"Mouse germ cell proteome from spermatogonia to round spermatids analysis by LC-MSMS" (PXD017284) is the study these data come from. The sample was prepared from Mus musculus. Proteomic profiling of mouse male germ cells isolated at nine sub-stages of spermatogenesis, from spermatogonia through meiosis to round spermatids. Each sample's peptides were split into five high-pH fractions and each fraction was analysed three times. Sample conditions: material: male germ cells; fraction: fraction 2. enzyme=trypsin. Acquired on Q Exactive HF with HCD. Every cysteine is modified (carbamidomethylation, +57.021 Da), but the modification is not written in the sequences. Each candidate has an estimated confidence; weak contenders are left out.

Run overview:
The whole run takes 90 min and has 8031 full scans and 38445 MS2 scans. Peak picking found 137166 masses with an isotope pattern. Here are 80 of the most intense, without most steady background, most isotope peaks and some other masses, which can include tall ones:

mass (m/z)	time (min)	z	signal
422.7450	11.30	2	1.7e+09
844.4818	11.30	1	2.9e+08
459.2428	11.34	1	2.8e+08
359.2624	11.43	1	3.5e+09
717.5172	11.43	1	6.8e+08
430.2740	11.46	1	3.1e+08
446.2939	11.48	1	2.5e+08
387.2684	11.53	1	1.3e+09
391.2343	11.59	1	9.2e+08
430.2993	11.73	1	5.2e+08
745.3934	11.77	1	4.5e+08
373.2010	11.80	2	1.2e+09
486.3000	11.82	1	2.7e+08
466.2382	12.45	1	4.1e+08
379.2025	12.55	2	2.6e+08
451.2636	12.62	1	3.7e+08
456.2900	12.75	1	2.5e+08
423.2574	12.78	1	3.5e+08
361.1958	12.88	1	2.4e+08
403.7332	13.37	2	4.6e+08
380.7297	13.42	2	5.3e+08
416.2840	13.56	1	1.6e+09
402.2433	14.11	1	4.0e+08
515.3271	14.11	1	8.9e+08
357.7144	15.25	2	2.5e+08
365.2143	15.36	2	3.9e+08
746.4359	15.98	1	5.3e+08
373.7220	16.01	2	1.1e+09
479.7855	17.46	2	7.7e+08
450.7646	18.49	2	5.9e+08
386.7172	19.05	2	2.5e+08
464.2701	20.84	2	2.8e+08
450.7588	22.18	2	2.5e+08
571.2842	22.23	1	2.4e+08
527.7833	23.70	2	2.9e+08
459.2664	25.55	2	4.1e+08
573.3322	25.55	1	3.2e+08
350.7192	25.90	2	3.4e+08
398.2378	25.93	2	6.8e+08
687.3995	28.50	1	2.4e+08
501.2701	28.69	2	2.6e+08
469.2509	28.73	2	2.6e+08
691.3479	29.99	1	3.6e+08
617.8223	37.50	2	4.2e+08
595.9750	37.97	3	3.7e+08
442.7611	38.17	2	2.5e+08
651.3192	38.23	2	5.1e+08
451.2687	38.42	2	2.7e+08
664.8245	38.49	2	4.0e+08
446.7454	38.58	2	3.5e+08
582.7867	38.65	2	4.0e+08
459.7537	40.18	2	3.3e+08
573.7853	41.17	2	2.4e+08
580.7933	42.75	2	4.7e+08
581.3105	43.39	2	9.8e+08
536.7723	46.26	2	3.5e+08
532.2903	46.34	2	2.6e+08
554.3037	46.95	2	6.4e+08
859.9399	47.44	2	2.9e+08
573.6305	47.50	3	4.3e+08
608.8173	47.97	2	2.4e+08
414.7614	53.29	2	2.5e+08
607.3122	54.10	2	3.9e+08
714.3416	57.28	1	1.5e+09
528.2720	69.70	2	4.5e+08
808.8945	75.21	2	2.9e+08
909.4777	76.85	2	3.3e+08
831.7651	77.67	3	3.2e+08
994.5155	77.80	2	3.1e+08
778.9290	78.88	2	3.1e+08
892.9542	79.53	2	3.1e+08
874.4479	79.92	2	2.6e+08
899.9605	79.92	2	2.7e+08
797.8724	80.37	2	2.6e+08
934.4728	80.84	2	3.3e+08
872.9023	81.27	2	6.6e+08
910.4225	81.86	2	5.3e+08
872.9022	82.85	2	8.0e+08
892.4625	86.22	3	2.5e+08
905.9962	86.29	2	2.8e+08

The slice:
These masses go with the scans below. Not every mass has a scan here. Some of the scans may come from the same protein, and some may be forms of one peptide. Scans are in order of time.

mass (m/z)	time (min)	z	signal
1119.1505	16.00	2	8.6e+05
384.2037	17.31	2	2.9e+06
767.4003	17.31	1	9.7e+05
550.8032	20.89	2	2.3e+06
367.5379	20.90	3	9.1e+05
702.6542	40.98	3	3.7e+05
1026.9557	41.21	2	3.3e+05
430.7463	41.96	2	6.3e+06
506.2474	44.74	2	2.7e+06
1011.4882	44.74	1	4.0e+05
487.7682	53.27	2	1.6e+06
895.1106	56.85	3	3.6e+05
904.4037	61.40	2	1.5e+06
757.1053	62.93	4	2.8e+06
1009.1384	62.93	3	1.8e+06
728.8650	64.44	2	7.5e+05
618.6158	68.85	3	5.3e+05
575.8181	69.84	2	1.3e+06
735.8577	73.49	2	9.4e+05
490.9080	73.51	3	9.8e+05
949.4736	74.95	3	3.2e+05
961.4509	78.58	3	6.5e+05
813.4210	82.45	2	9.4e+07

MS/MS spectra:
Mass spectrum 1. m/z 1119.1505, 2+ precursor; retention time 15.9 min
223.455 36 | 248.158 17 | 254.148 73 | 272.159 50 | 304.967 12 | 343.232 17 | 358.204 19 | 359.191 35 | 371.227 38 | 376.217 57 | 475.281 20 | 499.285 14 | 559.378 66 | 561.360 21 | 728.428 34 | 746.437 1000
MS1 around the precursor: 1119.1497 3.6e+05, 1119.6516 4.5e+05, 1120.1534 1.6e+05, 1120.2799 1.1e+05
Marked peaks: none
Peptide matches: no confident match

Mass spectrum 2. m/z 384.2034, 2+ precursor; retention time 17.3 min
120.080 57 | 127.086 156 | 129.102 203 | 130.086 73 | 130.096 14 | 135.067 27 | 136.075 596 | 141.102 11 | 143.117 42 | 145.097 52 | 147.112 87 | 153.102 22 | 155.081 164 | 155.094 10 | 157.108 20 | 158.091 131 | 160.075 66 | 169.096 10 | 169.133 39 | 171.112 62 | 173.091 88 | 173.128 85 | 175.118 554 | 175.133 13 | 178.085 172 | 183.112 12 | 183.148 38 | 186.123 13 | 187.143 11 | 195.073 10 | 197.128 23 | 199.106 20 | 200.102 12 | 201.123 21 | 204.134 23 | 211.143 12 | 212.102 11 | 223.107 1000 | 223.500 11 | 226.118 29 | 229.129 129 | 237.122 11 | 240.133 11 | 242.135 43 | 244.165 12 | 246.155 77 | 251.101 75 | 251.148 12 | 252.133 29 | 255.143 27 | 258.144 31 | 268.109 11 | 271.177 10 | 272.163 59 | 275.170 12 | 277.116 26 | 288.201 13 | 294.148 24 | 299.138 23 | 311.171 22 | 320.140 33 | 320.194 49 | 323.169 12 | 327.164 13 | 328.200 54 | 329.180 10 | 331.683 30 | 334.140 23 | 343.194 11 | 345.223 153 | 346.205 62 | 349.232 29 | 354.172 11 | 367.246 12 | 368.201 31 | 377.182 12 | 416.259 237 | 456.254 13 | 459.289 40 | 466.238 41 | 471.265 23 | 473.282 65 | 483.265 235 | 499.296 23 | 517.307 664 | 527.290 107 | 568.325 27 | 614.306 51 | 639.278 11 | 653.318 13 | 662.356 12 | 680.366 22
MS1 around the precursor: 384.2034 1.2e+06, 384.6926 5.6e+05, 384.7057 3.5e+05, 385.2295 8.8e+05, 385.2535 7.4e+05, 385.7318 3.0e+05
Marked peaks:
y1: 175.118
y2: 246.155
y3: 345.223
y4: 416.259
y5: 517.307
y6: 680.366
b2: 251.101
y1-H2O: 157.108
y1-NH3: 158.091
y2-NH3: 229.129
y3-NH3: 328.200
y5-H2O: 499.296
y6-H2O: 662.356
y6-H2O 2+: 331.683
b3-H2O: 334.140
a2: 223.107
int. AV-CO: 143.117
int. TA-CO: 145.097
int. TA-H2O: 155.081
int. AV: 171.112
int. TA: 173.091
int. TAVA: 343.194
Imm-Y: 136.075
Peptide matches: {"SYTAVAR": "99%"}
Source protein: DNA-dependent protein kinase catalytic subunit (Prkdc, P97313)

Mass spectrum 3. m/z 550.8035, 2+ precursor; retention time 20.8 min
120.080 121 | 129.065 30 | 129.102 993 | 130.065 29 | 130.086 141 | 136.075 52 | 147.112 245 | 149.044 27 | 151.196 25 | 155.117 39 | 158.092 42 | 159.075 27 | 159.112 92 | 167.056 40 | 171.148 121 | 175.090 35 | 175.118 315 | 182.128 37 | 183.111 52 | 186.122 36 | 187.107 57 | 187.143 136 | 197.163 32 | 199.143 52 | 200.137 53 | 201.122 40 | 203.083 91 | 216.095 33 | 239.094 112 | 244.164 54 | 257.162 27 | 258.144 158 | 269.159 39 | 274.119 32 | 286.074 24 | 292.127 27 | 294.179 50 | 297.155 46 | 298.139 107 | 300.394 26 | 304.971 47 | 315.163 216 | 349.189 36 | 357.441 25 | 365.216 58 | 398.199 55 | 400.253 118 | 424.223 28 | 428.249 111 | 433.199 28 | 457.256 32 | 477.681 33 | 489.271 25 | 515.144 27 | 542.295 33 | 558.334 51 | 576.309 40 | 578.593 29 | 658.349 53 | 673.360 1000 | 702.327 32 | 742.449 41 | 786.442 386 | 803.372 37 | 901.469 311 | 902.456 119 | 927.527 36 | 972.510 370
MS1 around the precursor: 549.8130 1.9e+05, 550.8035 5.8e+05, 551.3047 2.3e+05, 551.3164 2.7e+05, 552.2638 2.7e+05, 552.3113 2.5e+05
Marked peaks:
y1: 175.118
y4: 489.271
y5: 576.309
y6: 673.360
y7: 786.442
y8: 901.469
y9: 972.510
b2: 200.137
b3: 315.163
b4: 428.249
y1-NH3: 158.092
b2-H2O: 182.128
b2-NH3: 183.111
b3-H2O: 297.155
b3-NH3: 298.139
a4: 400.253
precursor-NH3 2+: 542.295
int. VT: 201.122
int. PSNV: 398.199
Peptide matches: {"KADLPSNVTR": "99%"}
Source protein: DNA-dependent protein kinase catalytic subunit (Prkdc, P97313)

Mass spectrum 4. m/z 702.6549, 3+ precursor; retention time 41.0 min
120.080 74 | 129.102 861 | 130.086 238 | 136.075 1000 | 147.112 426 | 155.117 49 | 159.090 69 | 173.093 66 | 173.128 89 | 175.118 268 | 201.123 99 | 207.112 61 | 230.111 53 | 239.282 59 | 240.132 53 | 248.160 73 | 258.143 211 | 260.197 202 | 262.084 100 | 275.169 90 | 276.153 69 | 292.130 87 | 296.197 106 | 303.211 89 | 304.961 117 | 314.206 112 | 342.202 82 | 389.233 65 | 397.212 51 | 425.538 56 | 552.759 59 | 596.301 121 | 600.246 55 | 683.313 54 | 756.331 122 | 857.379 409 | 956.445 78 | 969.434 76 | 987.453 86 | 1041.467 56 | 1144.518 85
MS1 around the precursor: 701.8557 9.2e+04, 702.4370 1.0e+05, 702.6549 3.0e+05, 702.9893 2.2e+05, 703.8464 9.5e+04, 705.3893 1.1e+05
Marked peaks:
y1: 147.112
y2: 275.169
y5: 596.301
y6: 756.331
y7: 857.379
y8: 956.445
b2: 258.143
b9: 987.453
y1-H2O: 129.102
y1-NH3: 130.086
b2-H2O: 240.132
b9-H2O: 969.434
int. AT: 173.093
int. VT-CO: 173.128
int. VT: 201.123
int. GAT: 230.111
int. TC: 262.084
int. YQ: 292.130
Imm-Y: 136.075
Imm-W: 159.090
Peptide matches: {"KEWEGQGATYVTCSAYQK": "90%"}
Source protein: SH3 and PX domain-containing protein 2A (Sh3pxd2a, O89032)

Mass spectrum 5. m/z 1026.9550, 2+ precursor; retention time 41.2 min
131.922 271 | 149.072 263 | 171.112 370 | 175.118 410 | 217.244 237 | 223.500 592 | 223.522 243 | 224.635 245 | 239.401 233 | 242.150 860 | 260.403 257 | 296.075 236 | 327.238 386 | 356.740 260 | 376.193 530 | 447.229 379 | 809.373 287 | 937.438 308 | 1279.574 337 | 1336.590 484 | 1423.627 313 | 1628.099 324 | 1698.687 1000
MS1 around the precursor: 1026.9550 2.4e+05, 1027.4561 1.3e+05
Marked peaks:
y1: 175.118
y4: 376.193
y5: 447.229
y11: 937.438
y17: 1279.574
y18: 1336.590
y19: 1423.627
y21: 1698.687
b2: 171.112
b3: 242.150
Peptide matches: {"LGAICDSGGGGGGGGAGSFAAGSGR": "90%"}
Source protein: Polycomb protein EED (Eed, A0A5F8MPX8)

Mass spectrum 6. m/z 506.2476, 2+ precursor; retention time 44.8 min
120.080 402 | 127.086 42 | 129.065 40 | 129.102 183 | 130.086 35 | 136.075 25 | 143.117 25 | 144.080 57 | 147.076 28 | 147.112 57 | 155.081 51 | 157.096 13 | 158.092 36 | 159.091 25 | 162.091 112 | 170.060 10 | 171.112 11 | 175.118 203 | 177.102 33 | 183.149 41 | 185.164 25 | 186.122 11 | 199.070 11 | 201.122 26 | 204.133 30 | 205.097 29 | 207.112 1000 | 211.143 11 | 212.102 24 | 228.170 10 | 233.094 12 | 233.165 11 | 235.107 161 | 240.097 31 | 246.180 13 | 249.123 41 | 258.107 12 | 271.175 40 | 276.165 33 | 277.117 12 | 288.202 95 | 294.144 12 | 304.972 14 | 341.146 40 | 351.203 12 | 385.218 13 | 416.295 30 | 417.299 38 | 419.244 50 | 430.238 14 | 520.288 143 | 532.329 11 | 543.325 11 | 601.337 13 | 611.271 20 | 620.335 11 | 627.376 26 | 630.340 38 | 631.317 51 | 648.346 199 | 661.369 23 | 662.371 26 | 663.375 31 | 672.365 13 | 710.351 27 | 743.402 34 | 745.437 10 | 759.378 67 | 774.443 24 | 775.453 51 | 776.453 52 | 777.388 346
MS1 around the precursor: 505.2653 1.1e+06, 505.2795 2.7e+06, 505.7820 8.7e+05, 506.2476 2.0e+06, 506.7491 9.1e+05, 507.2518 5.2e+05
Marked peaks:
y1: 175.118
y2: 288.202
y3: 419.244
y4: 520.288
y5: 648.346
y6: 777.388
b2: 235.107
y1-NH3: 158.092
y2-NH3: 271.175
y5-H2O: 630.340
y5-NH3: 631.317
y6-H2O: 759.378
a2: 207.112
int. TM: 233.094
int. EQ-H2O: 240.097
int. FE-CO: 249.123
int. EQ: 258.107
int. FE: 277.117
Imm-F: 120.080
Peptide matches: {"SFEQTMLR": "99%"}
Source protein: DNA-dependent protein kinase catalytic subunit (Prkdc, P97313)

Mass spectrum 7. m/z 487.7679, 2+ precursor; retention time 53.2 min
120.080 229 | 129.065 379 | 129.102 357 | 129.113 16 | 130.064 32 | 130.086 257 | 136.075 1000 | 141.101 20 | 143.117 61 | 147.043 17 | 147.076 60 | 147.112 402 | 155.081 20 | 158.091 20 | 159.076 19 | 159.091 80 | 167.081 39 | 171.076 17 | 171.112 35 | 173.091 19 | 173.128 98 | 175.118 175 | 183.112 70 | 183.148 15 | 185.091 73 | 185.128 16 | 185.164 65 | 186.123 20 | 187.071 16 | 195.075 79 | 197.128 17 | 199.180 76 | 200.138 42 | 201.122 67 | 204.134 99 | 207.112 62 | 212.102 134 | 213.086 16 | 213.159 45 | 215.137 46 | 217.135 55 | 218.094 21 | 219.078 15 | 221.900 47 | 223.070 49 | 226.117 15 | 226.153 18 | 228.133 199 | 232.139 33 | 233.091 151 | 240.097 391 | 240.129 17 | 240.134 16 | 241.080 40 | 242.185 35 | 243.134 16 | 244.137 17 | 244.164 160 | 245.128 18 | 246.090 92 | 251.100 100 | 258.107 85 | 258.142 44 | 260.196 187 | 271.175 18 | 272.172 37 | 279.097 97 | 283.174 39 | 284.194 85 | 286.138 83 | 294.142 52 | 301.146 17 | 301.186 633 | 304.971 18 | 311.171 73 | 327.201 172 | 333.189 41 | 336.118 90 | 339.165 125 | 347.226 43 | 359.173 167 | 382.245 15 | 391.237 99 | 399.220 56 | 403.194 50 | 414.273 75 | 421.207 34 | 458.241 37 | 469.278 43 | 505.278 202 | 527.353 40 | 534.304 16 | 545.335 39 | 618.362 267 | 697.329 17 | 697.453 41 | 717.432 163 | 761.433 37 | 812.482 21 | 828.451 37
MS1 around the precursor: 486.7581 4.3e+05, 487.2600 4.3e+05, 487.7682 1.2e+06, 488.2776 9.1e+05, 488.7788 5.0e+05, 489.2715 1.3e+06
Marked peaks:
y1: 147.112
y2: 260.196
y3: 391.237
y4: 505.278
y5: 618.362
y6: 717.432
b2: 258.107
y1-H2O: 129.102
y1-NH3: 130.086
y2-H2O: 242.185
b2-H2O: 240.097
b2-NH3: 241.080
b3-H2O: 339.165
b6-H2O: 697.329
int. VLN: 327.201
int. LNM: 359.173
int. VLNM: 458.241
Peptide matches: {"EQVLNMLK": "99%"}
Source protein: DNA-dependent protein kinase catalytic subunit (Prkdc, P97313)
Likely interfering peptide: YDGIILPGK (2+, m/z 488.28): y2 204.134, b2 279.097, y3 301.186, b3 336.118, y5 527.353, y7 697.453, y8 812.482

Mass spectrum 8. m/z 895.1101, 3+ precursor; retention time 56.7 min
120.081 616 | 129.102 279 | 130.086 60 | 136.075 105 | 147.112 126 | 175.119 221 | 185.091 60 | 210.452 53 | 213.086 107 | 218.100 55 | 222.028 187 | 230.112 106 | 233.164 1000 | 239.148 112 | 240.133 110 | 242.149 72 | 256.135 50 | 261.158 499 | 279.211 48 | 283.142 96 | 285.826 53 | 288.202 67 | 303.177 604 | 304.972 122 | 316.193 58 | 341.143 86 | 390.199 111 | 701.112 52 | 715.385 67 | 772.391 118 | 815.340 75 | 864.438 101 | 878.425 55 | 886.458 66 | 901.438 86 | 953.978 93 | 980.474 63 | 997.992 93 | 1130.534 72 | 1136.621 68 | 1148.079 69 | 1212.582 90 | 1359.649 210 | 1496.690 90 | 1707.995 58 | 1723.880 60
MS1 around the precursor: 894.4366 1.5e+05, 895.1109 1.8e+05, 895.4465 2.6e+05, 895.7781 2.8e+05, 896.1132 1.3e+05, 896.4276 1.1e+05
Marked peaks:
y1: 175.119
y2: 303.177
y6: 715.385
y7: 772.391
y8: 901.438
y10: 1130.534
y12: 1359.649
y13: 1496.690
y17 2+: 953.978
b2: 261.158
b3: 390.199
a2: 233.164
int. SP: 185.091
int. TQ: 230.112
Imm-F: 120.081
Peptide matches: {"FIETQASPSILHTQTQEGPLSDQR": "90%"}
Source protein: DNA-dependent protein kinase catalytic subunit (Prkdc, P97313)

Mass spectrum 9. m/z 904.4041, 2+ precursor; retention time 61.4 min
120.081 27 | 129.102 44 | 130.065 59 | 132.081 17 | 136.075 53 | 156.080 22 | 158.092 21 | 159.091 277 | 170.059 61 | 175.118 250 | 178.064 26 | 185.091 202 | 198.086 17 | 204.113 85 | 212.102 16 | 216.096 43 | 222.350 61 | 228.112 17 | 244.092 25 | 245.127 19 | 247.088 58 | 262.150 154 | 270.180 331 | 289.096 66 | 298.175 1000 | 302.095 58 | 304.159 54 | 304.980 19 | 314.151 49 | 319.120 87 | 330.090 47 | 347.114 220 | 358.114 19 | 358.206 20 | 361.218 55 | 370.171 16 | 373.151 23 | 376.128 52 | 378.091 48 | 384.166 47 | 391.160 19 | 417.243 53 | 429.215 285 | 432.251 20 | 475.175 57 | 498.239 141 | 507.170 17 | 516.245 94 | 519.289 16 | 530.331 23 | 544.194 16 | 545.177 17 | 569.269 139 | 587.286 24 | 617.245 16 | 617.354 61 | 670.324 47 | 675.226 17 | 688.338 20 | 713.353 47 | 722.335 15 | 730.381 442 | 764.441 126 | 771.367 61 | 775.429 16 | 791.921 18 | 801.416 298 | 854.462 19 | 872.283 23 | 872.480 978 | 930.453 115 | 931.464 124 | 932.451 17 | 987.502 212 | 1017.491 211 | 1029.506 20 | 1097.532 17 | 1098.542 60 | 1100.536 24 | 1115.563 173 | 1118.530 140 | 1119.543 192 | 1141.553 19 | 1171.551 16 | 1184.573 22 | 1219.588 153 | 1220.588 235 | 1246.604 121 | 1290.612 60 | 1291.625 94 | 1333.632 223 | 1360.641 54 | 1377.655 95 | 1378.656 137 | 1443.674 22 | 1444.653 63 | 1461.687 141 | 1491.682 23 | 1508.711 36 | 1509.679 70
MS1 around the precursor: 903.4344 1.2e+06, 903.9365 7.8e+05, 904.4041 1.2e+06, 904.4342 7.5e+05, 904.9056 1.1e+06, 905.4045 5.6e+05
Marked peaks:
y1: 175.118
y2: 304.159
y3: 417.243
y4: 530.331
y5: 617.354
y7: 775.429
y8: 872.480
y9: 987.502
y10: 1115.563
y11: 1246.604
y12: 1333.632
y13: 1461.687
b2: 347.114
b3: 475.175
y1-NH3: 158.092
y8-H2O: 854.462
y10-NH3: 1098.542
y13-H2O: 1443.674
y13-NH3: 1444.653
y13-H2O 2+: 722.335
b4-H2O: 544.194
b4-NH3: 545.177
b5-H2O: 675.226
a2: 319.120
int. CQS-H2O: 358.114
int. CQS: 376.128
Imm-W: 159.091
Peptide matches: {"WCQSMQDPSASLLER": "99%"}
Source protein: Peroxisomal carnitine O-octanoyltransferase (Crot, Q9DC50)

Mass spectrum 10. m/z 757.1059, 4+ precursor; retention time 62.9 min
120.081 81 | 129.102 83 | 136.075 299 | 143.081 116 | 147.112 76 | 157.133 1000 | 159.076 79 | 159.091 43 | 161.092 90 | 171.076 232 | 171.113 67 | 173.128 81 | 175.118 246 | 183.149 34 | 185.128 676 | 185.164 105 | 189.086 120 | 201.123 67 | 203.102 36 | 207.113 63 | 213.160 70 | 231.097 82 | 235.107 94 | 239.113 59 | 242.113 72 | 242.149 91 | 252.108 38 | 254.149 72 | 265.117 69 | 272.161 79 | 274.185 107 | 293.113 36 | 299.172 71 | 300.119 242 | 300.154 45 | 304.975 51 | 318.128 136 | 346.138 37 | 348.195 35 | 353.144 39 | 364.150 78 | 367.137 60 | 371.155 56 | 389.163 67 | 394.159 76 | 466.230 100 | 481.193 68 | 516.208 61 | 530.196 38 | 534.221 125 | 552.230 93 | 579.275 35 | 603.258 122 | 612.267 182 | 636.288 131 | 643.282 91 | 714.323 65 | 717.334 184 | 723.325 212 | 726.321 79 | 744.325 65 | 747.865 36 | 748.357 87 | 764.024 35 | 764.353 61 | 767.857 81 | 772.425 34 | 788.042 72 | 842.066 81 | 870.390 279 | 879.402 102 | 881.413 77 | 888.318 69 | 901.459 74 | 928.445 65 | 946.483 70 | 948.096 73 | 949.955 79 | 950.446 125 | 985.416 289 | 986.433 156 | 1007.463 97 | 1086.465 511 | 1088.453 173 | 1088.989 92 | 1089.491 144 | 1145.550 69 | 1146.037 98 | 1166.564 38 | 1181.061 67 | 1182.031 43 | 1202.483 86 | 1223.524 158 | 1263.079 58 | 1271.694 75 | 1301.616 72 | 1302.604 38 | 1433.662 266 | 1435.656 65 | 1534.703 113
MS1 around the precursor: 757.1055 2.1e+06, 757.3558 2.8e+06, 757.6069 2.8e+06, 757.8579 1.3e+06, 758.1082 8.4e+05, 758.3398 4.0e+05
Marked peaks:
y1: 175.118
y5: 579.275
y6: 636.288
y7: 723.325
y8: 870.390
y9: 985.416
y10: 1086.465
y11: 1223.524
y11 2+: 612.267
y13: 1433.662
y13 2+: 717.334
y14: 1534.703
y14 2+: 767.857
y16 2+: 881.413
y17 2+: 949.955
y18 2+: 1007.463
y19 2+: 1088.989
y19 3+: 726.321
y20 2+: 1145.550
y20 3+: 764.024
y21 2+: 1181.061
y22 3+: 842.066
b2: 185.128
b3: 272.161
y11-H2O 2+: 603.258
b3-H2O: 254.149
b24-NH3 2+: 1302.604
a2: 157.133
int. AS: 159.076
int. ST-CO: 161.092
int. ST-H2O: 171.076
int. ST: 189.086
int. TE-CO: 203.102
int. YA-CO: 207.113
int. TE: 231.097
int. YA: 235.107
int. HT: 239.113
int. HN: 252.108
int. EY-CO: 265.117
int. EY: 293.113
int. STE-H2O: 300.119
int. STE: 318.128
int. EYA-H2O: 346.138
int. EYA: 364.150
int. DHN: 367.137
int. ASTE: 389.163
int. TEY: 394.159
int. STEY: 481.193
int. YDHN: 530.196
Imm-F: 120.081
Imm-Y: 136.075
y20 3+ iso1: 764.353
y19 2+ iso1: 1089.491
Peptide matches: {"LASTEYAIYDHNITPLHTDFSGSSTER": "99%"}
Source protein: Integrator complex subunit 14 (Ints14, Q8R3P6)

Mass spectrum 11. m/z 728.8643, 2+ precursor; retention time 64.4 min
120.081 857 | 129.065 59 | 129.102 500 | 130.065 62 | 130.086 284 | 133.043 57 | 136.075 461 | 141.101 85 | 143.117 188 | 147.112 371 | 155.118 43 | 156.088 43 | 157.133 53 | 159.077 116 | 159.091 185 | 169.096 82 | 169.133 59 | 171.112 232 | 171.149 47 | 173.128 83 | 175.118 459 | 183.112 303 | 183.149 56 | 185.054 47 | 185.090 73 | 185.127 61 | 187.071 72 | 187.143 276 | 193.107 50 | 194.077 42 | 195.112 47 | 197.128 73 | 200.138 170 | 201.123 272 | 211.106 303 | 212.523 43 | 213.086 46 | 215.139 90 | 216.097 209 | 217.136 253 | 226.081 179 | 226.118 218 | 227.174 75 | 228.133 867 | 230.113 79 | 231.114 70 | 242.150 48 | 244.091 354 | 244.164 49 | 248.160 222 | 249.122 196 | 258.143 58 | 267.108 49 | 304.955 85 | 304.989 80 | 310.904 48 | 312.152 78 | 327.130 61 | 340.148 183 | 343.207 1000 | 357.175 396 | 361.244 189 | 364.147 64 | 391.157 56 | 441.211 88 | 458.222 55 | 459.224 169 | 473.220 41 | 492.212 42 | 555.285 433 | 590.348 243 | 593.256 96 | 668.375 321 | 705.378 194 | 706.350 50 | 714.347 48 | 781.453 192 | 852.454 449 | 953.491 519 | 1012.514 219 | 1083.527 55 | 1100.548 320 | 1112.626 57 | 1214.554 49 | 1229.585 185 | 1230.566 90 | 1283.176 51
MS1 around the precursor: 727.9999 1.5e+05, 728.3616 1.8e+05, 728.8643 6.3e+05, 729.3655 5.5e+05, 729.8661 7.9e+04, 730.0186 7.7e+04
Marked peaks:
y1: 147.112
y2: 248.160
y3: 361.244
y5: 590.348
y6: 705.378
y7: 852.454
y8: 953.491
y9: 1100.548
y10: 1229.585
b2: 228.133
b3: 357.175
y1-H2O: 129.102
y1-NH3: 130.086
y9-NH3: 1083.527
b2-NH3: 211.106
b3-NH3: 340.148
a2: 200.138
int. TFD: 364.147
int. NEF: 391.157
int. DTQI: 458.222
Imm-F: 120.081
Peptide matches: {"LNEFTFDTQITK": "99%"}
Source protein: DNA-dependent protein kinase catalytic subunit (Prkdc, P97313)

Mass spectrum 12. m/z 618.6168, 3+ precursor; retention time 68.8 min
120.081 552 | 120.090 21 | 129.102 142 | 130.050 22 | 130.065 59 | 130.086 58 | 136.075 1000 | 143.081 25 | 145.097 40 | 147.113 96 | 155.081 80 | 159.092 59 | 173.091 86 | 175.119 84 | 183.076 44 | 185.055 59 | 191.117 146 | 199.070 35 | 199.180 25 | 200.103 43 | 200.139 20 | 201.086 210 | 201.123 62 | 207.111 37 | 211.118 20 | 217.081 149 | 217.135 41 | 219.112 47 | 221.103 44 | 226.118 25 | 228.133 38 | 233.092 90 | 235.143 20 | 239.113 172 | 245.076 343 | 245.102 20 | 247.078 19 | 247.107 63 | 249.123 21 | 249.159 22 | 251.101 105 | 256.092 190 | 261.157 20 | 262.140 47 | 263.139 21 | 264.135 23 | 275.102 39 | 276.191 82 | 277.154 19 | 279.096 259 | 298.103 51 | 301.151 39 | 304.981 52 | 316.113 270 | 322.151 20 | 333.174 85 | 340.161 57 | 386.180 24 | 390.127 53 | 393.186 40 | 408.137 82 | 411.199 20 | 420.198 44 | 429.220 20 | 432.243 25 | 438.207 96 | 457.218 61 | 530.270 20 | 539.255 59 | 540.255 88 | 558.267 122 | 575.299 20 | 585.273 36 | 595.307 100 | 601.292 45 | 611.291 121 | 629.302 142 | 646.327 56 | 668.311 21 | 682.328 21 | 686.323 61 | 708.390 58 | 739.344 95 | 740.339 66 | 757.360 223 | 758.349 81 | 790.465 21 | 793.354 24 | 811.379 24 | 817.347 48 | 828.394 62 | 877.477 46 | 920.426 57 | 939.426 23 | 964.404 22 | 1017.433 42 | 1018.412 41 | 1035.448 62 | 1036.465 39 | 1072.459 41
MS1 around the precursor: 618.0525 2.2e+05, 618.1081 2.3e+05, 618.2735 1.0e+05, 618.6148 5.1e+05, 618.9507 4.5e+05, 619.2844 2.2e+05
Marked peaks:
y1: 147.113
y2: 262.140
y3: 333.174
y4: 432.243
y5: 595.307
y6: 708.390
y12 2+: 740.339
b2: 247.078
y1-H2O: 129.102
y1-NH3: 130.086
Imm-F: 120.081
Imm-Y: 136.075
Peptide matches: {"MDKYNFDTMIYVADK": "99%"}
Source protein: Probable arginine--tRNA ligase, mitochondrial (Rars2, Q3U186)

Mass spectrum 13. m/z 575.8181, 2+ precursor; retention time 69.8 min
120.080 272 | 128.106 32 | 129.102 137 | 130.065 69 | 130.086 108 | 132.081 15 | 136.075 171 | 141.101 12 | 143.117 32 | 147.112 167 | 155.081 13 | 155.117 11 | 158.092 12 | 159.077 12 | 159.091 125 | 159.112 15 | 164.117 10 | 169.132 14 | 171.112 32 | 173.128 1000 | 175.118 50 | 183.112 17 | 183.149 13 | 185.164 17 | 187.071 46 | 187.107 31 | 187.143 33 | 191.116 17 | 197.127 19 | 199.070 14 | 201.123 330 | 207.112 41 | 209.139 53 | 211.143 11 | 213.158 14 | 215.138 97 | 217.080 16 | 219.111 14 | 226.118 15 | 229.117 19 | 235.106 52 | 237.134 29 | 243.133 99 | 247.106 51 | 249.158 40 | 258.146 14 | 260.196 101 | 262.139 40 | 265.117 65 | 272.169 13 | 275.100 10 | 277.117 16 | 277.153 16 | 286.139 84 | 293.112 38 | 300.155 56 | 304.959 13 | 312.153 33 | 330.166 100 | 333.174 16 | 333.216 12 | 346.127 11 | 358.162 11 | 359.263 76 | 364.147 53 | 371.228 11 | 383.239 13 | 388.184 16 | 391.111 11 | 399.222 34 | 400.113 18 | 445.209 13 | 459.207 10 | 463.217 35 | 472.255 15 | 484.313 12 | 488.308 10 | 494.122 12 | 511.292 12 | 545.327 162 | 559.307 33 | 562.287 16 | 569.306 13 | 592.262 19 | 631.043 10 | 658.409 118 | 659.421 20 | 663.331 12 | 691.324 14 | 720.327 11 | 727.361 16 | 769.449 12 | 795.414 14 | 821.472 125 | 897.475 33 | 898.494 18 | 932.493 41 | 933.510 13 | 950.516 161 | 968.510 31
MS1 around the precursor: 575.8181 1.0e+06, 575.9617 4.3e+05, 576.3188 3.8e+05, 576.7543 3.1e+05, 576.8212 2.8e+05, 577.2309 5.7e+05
Marked peaks:
y1: 147.112
y2: 260.196
y3: 359.263
y4: 488.308
y5: 545.327
y6: 658.409
y7: 821.472
y8: 950.516
b2: 201.123
b3: 330.166
b6: 663.331
y1-H2O: 129.102
y1-NH3: 130.086
b2-H2O: 183.112
b3-H2O: 312.153
a2: 173.128
int. LG-CO: 143.117
int. GE-CO: 159.077
int. LG: 171.112
int. VL-CO: 185.164
int. GE: 187.071
int. VL: 213.158
int. LE-CO: 215.138
int. EV: 229.117
int. LE: 243.133
int. YL-CO: 249.158
int. EY-CO: 265.117
int. EY-H2O: 275.100
int. YL: 277.153
int. GEV: 286.139
int. EY: 293.112
int. LGE: 300.155
int. LGEV: 399.222
int. EYLG: 463.217
Imm-Y: 136.075
Peptide matches: {"SLEYLGEVLK": "99%"}
Source protein: Protein MMS22-like (Mms22l, B1AUR6)

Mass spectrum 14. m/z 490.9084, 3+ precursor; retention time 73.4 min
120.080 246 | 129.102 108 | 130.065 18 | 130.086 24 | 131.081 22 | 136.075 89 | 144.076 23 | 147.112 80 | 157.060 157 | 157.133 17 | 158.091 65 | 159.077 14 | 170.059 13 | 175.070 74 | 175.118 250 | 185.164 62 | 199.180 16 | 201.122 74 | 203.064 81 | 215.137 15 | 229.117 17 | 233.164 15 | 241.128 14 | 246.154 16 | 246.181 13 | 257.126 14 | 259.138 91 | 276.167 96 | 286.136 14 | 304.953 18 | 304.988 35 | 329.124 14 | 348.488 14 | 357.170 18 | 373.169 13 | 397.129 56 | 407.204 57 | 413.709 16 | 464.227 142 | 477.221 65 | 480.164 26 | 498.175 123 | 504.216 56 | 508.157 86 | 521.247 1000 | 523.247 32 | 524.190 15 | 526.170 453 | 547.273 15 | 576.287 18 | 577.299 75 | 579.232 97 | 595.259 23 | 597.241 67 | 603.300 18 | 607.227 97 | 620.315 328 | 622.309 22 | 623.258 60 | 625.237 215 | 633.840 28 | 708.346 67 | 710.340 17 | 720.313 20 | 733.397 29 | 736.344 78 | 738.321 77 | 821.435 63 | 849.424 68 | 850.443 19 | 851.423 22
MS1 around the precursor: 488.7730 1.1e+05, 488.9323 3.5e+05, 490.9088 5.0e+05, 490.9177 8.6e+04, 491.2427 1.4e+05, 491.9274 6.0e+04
Marked peaks:
y1: 175.118
y2: 276.167
y3: 407.204
y4: 464.227
y5: 521.247
y6: 620.315
y7: 733.397
b2: 203.064
b4: 373.169
b5: 526.170
b6: 625.237
b7: 738.321
y1-NH3: 158.091
y2-NH3: 259.138
y5-NH3: 504.216
b5-H2O: 508.157
b6-H2O: 607.227
b7-H2O: 720.313
a2: 175.070
a5: 498.175
a6: 597.241
int. DI-CO: 201.122
int. DI: 229.117
int. DIG: 286.136
Peptide matches: {"SDIGEVILVGGMTR plus an aluminium ion in place of three protons (+23.958 Da), site not determined": "90%"}
Source protein: Stress-70 protein, mitochondrial (Hspa9, P38647)

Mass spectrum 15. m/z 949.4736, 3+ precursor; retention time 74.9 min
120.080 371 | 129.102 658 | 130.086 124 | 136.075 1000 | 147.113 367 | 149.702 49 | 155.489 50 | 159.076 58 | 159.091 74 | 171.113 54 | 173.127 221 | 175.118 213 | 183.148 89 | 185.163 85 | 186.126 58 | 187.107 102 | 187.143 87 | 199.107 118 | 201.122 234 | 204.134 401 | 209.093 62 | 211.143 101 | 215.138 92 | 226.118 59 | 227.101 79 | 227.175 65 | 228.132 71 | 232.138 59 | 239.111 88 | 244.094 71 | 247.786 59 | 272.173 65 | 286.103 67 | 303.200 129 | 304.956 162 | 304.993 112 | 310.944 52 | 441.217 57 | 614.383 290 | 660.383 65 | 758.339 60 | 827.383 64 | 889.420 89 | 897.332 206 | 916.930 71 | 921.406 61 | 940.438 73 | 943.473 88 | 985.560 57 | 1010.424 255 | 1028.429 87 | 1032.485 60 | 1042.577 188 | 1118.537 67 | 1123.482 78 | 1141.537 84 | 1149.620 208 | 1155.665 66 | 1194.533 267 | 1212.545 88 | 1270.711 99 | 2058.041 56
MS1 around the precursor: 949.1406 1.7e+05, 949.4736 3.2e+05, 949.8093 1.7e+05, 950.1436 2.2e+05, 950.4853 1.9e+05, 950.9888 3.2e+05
Marked peaks:
y1: 147.113
y2: 204.134
y3: 303.200
y6: 614.383
y9: 985.560
y10: 1042.577
y11: 1155.665
y12: 1270.711
b2: 227.101
b9: 1028.429
b11: 1212.545
y1-H2O: 129.102
y1-NH3: 130.086
y2-NH3: 187.107
b2-H2O: 209.093
b8-H2O: 897.332
b9-H2O: 1010.424
b10-H2O: 1123.482
b11-H2O: 1194.533
a2: 199.107
precursor-NH3 3+: 943.473
int. LG: 171.113
int. SI-CO: 173.127
int. PL-CO: 183.148
int. LT-CO: 187.143
int. SI: 201.122
int. PL: 211.143
int. LT: 215.138
int. QP: 226.118
int. IL: 227.175
Imm-Y: 136.075
Peptide matches: {"EPYDHGSEILAYSIDLGDKQPLTVGK selected as M+1": "90%"}
Source protein: Fibronectin type-III domain-containing protein 3A (Fndc3a, Q8BX90)

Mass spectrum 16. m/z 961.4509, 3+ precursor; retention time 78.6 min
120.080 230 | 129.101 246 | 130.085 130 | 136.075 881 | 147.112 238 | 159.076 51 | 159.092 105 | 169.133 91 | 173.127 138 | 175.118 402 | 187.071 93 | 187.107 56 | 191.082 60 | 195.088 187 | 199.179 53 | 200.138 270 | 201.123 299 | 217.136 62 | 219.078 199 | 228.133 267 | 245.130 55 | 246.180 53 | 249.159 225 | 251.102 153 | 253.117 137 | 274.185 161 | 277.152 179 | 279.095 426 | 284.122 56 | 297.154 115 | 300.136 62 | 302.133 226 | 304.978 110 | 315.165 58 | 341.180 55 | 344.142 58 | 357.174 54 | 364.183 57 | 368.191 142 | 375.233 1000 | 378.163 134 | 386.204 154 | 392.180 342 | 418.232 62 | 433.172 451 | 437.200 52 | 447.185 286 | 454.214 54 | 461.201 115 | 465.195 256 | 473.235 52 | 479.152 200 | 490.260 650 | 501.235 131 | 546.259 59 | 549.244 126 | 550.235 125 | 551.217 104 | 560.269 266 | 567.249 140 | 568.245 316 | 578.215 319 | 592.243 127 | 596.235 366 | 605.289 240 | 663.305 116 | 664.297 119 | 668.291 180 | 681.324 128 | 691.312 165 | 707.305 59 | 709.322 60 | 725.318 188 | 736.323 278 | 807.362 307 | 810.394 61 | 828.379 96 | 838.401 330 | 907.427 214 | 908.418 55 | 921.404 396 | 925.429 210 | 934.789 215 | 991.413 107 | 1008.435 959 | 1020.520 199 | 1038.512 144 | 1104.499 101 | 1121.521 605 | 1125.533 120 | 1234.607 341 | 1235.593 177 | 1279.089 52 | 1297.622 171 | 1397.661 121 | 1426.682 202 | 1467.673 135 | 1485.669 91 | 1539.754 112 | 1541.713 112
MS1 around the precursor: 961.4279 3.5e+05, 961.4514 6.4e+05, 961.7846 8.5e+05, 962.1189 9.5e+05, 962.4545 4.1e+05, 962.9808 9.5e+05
Marked peaks:
y1: 175.118
y2: 274.185
y3: 375.233
y4: 490.260
y5: 605.289
y6: 736.323
y7: 807.362
y8: 921.404
y8 2+: 461.201
y9: 1008.435
y10: 1121.521
y11: 1234.607
y12: 1397.661
y14: 1541.713
b2: 195.088
b4 2+: 191.082
b6: 567.249
b7: 668.291
b8: 725.318
b9: 838.401
b10: 925.429
b11: 1038.512
b12: 1125.533
b16: 1485.669
y4-NH3: 473.235
y9-NH3: 991.413
y10-NH3: 1104.499
b6-H2O: 549.244
b8-H2O: 707.305
b10-H2O: 907.427
b10-H2O 2+: 454.214
b11-H2O: 1020.520
b16-H2O: 1467.673
int. TG: 159.076
int. VT-CO: 173.127
int. AD: 187.071
int. SV: 187.107
int. VT: 201.123
int. YL-CO: 249.159
int. SY: 251.102
int. YL: 277.152
int. DSV-H2O: 284.122
int. LSN-H2O: 297.154
int. DSV: 302.133
int. LSN: 315.165
int. SYL: 364.183
int. LSNA: 386.204
Imm-Y: 136.075
Peptide matches: {"GHADSVTGLSLSSEGSYLLSNAMDN[Deamidated]TVR": "98%"}
Source protein: U5 small nuclear ribonucleoprotein 40 kDa protein (Snrnp40, Q6PE01)

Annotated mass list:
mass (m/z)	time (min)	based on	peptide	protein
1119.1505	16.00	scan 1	unknown	-
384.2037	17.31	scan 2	SYTAVAR	Prkdc
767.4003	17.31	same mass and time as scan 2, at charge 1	SYTAVAR	Prkdc
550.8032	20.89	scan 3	KADLPSNVTR	Prkdc
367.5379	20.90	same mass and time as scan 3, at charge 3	KADLPSNVTR	Prkdc
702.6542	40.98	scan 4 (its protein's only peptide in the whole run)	KEWEGQGATYVTCSAYQK	Sh3pxd2a (rests on one peptide)
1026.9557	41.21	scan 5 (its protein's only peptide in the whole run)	LGAICDSGGGGGGGGAGSFAAGSGR	Eed (rests on one peptide)
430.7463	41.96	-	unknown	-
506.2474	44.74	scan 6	SFEQTMLR	Prkdc
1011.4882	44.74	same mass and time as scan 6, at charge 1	SFEQTMLR	Prkdc
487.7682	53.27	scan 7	EQVLNMLK	Prkdc
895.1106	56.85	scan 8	FIETQASPSILHTQTQEGPLSDQR	Prkdc
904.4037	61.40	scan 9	WCQSMQDPSASLLER	Crot
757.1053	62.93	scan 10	LASTEYAIYDHNITPLHTDFSGSSTER	Ints14
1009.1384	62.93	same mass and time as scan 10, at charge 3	LASTEYAIYDHNITPLHTDFSGSSTER	Ints14
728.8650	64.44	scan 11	LNEFTFDTQITK	Prkdc
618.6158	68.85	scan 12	MDKYNFDTMIYVADK	Rars2
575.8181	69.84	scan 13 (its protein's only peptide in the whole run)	SLEYLGEVLK	Mms22l (rests on one peptide)
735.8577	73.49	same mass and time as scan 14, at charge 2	SDIGEVILVGGMTR with an aluminium ion in place of three protons (+23.958 Da); the site is not settled	Hspa9
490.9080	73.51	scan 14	SDIGEVILVGGMTR with an aluminium ion in place of three protons (+23.958 Da); the site is not settled	Hspa9
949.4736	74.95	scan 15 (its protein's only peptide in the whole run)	EPYDHGSEILAYSIDLGDKQPLTVGK selected as M+1	Fndc3a (rests on one peptide)
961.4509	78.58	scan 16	GHADSVTGLSLSSEGSYLLSNAMDN[Deamidated]TVR	Snrnp40
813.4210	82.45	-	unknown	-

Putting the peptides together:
- Scans 2, 3, 6, 7, 8 and 11: 6 peptides of DNA-dependent protein kinase catalytic subunit (Prkdc, P97313). These scans cover residues 1804-1813, 1855-1866, 2602-2625, 3295-3302, 4015-4022 and 4076-4082 of its 4128 residues.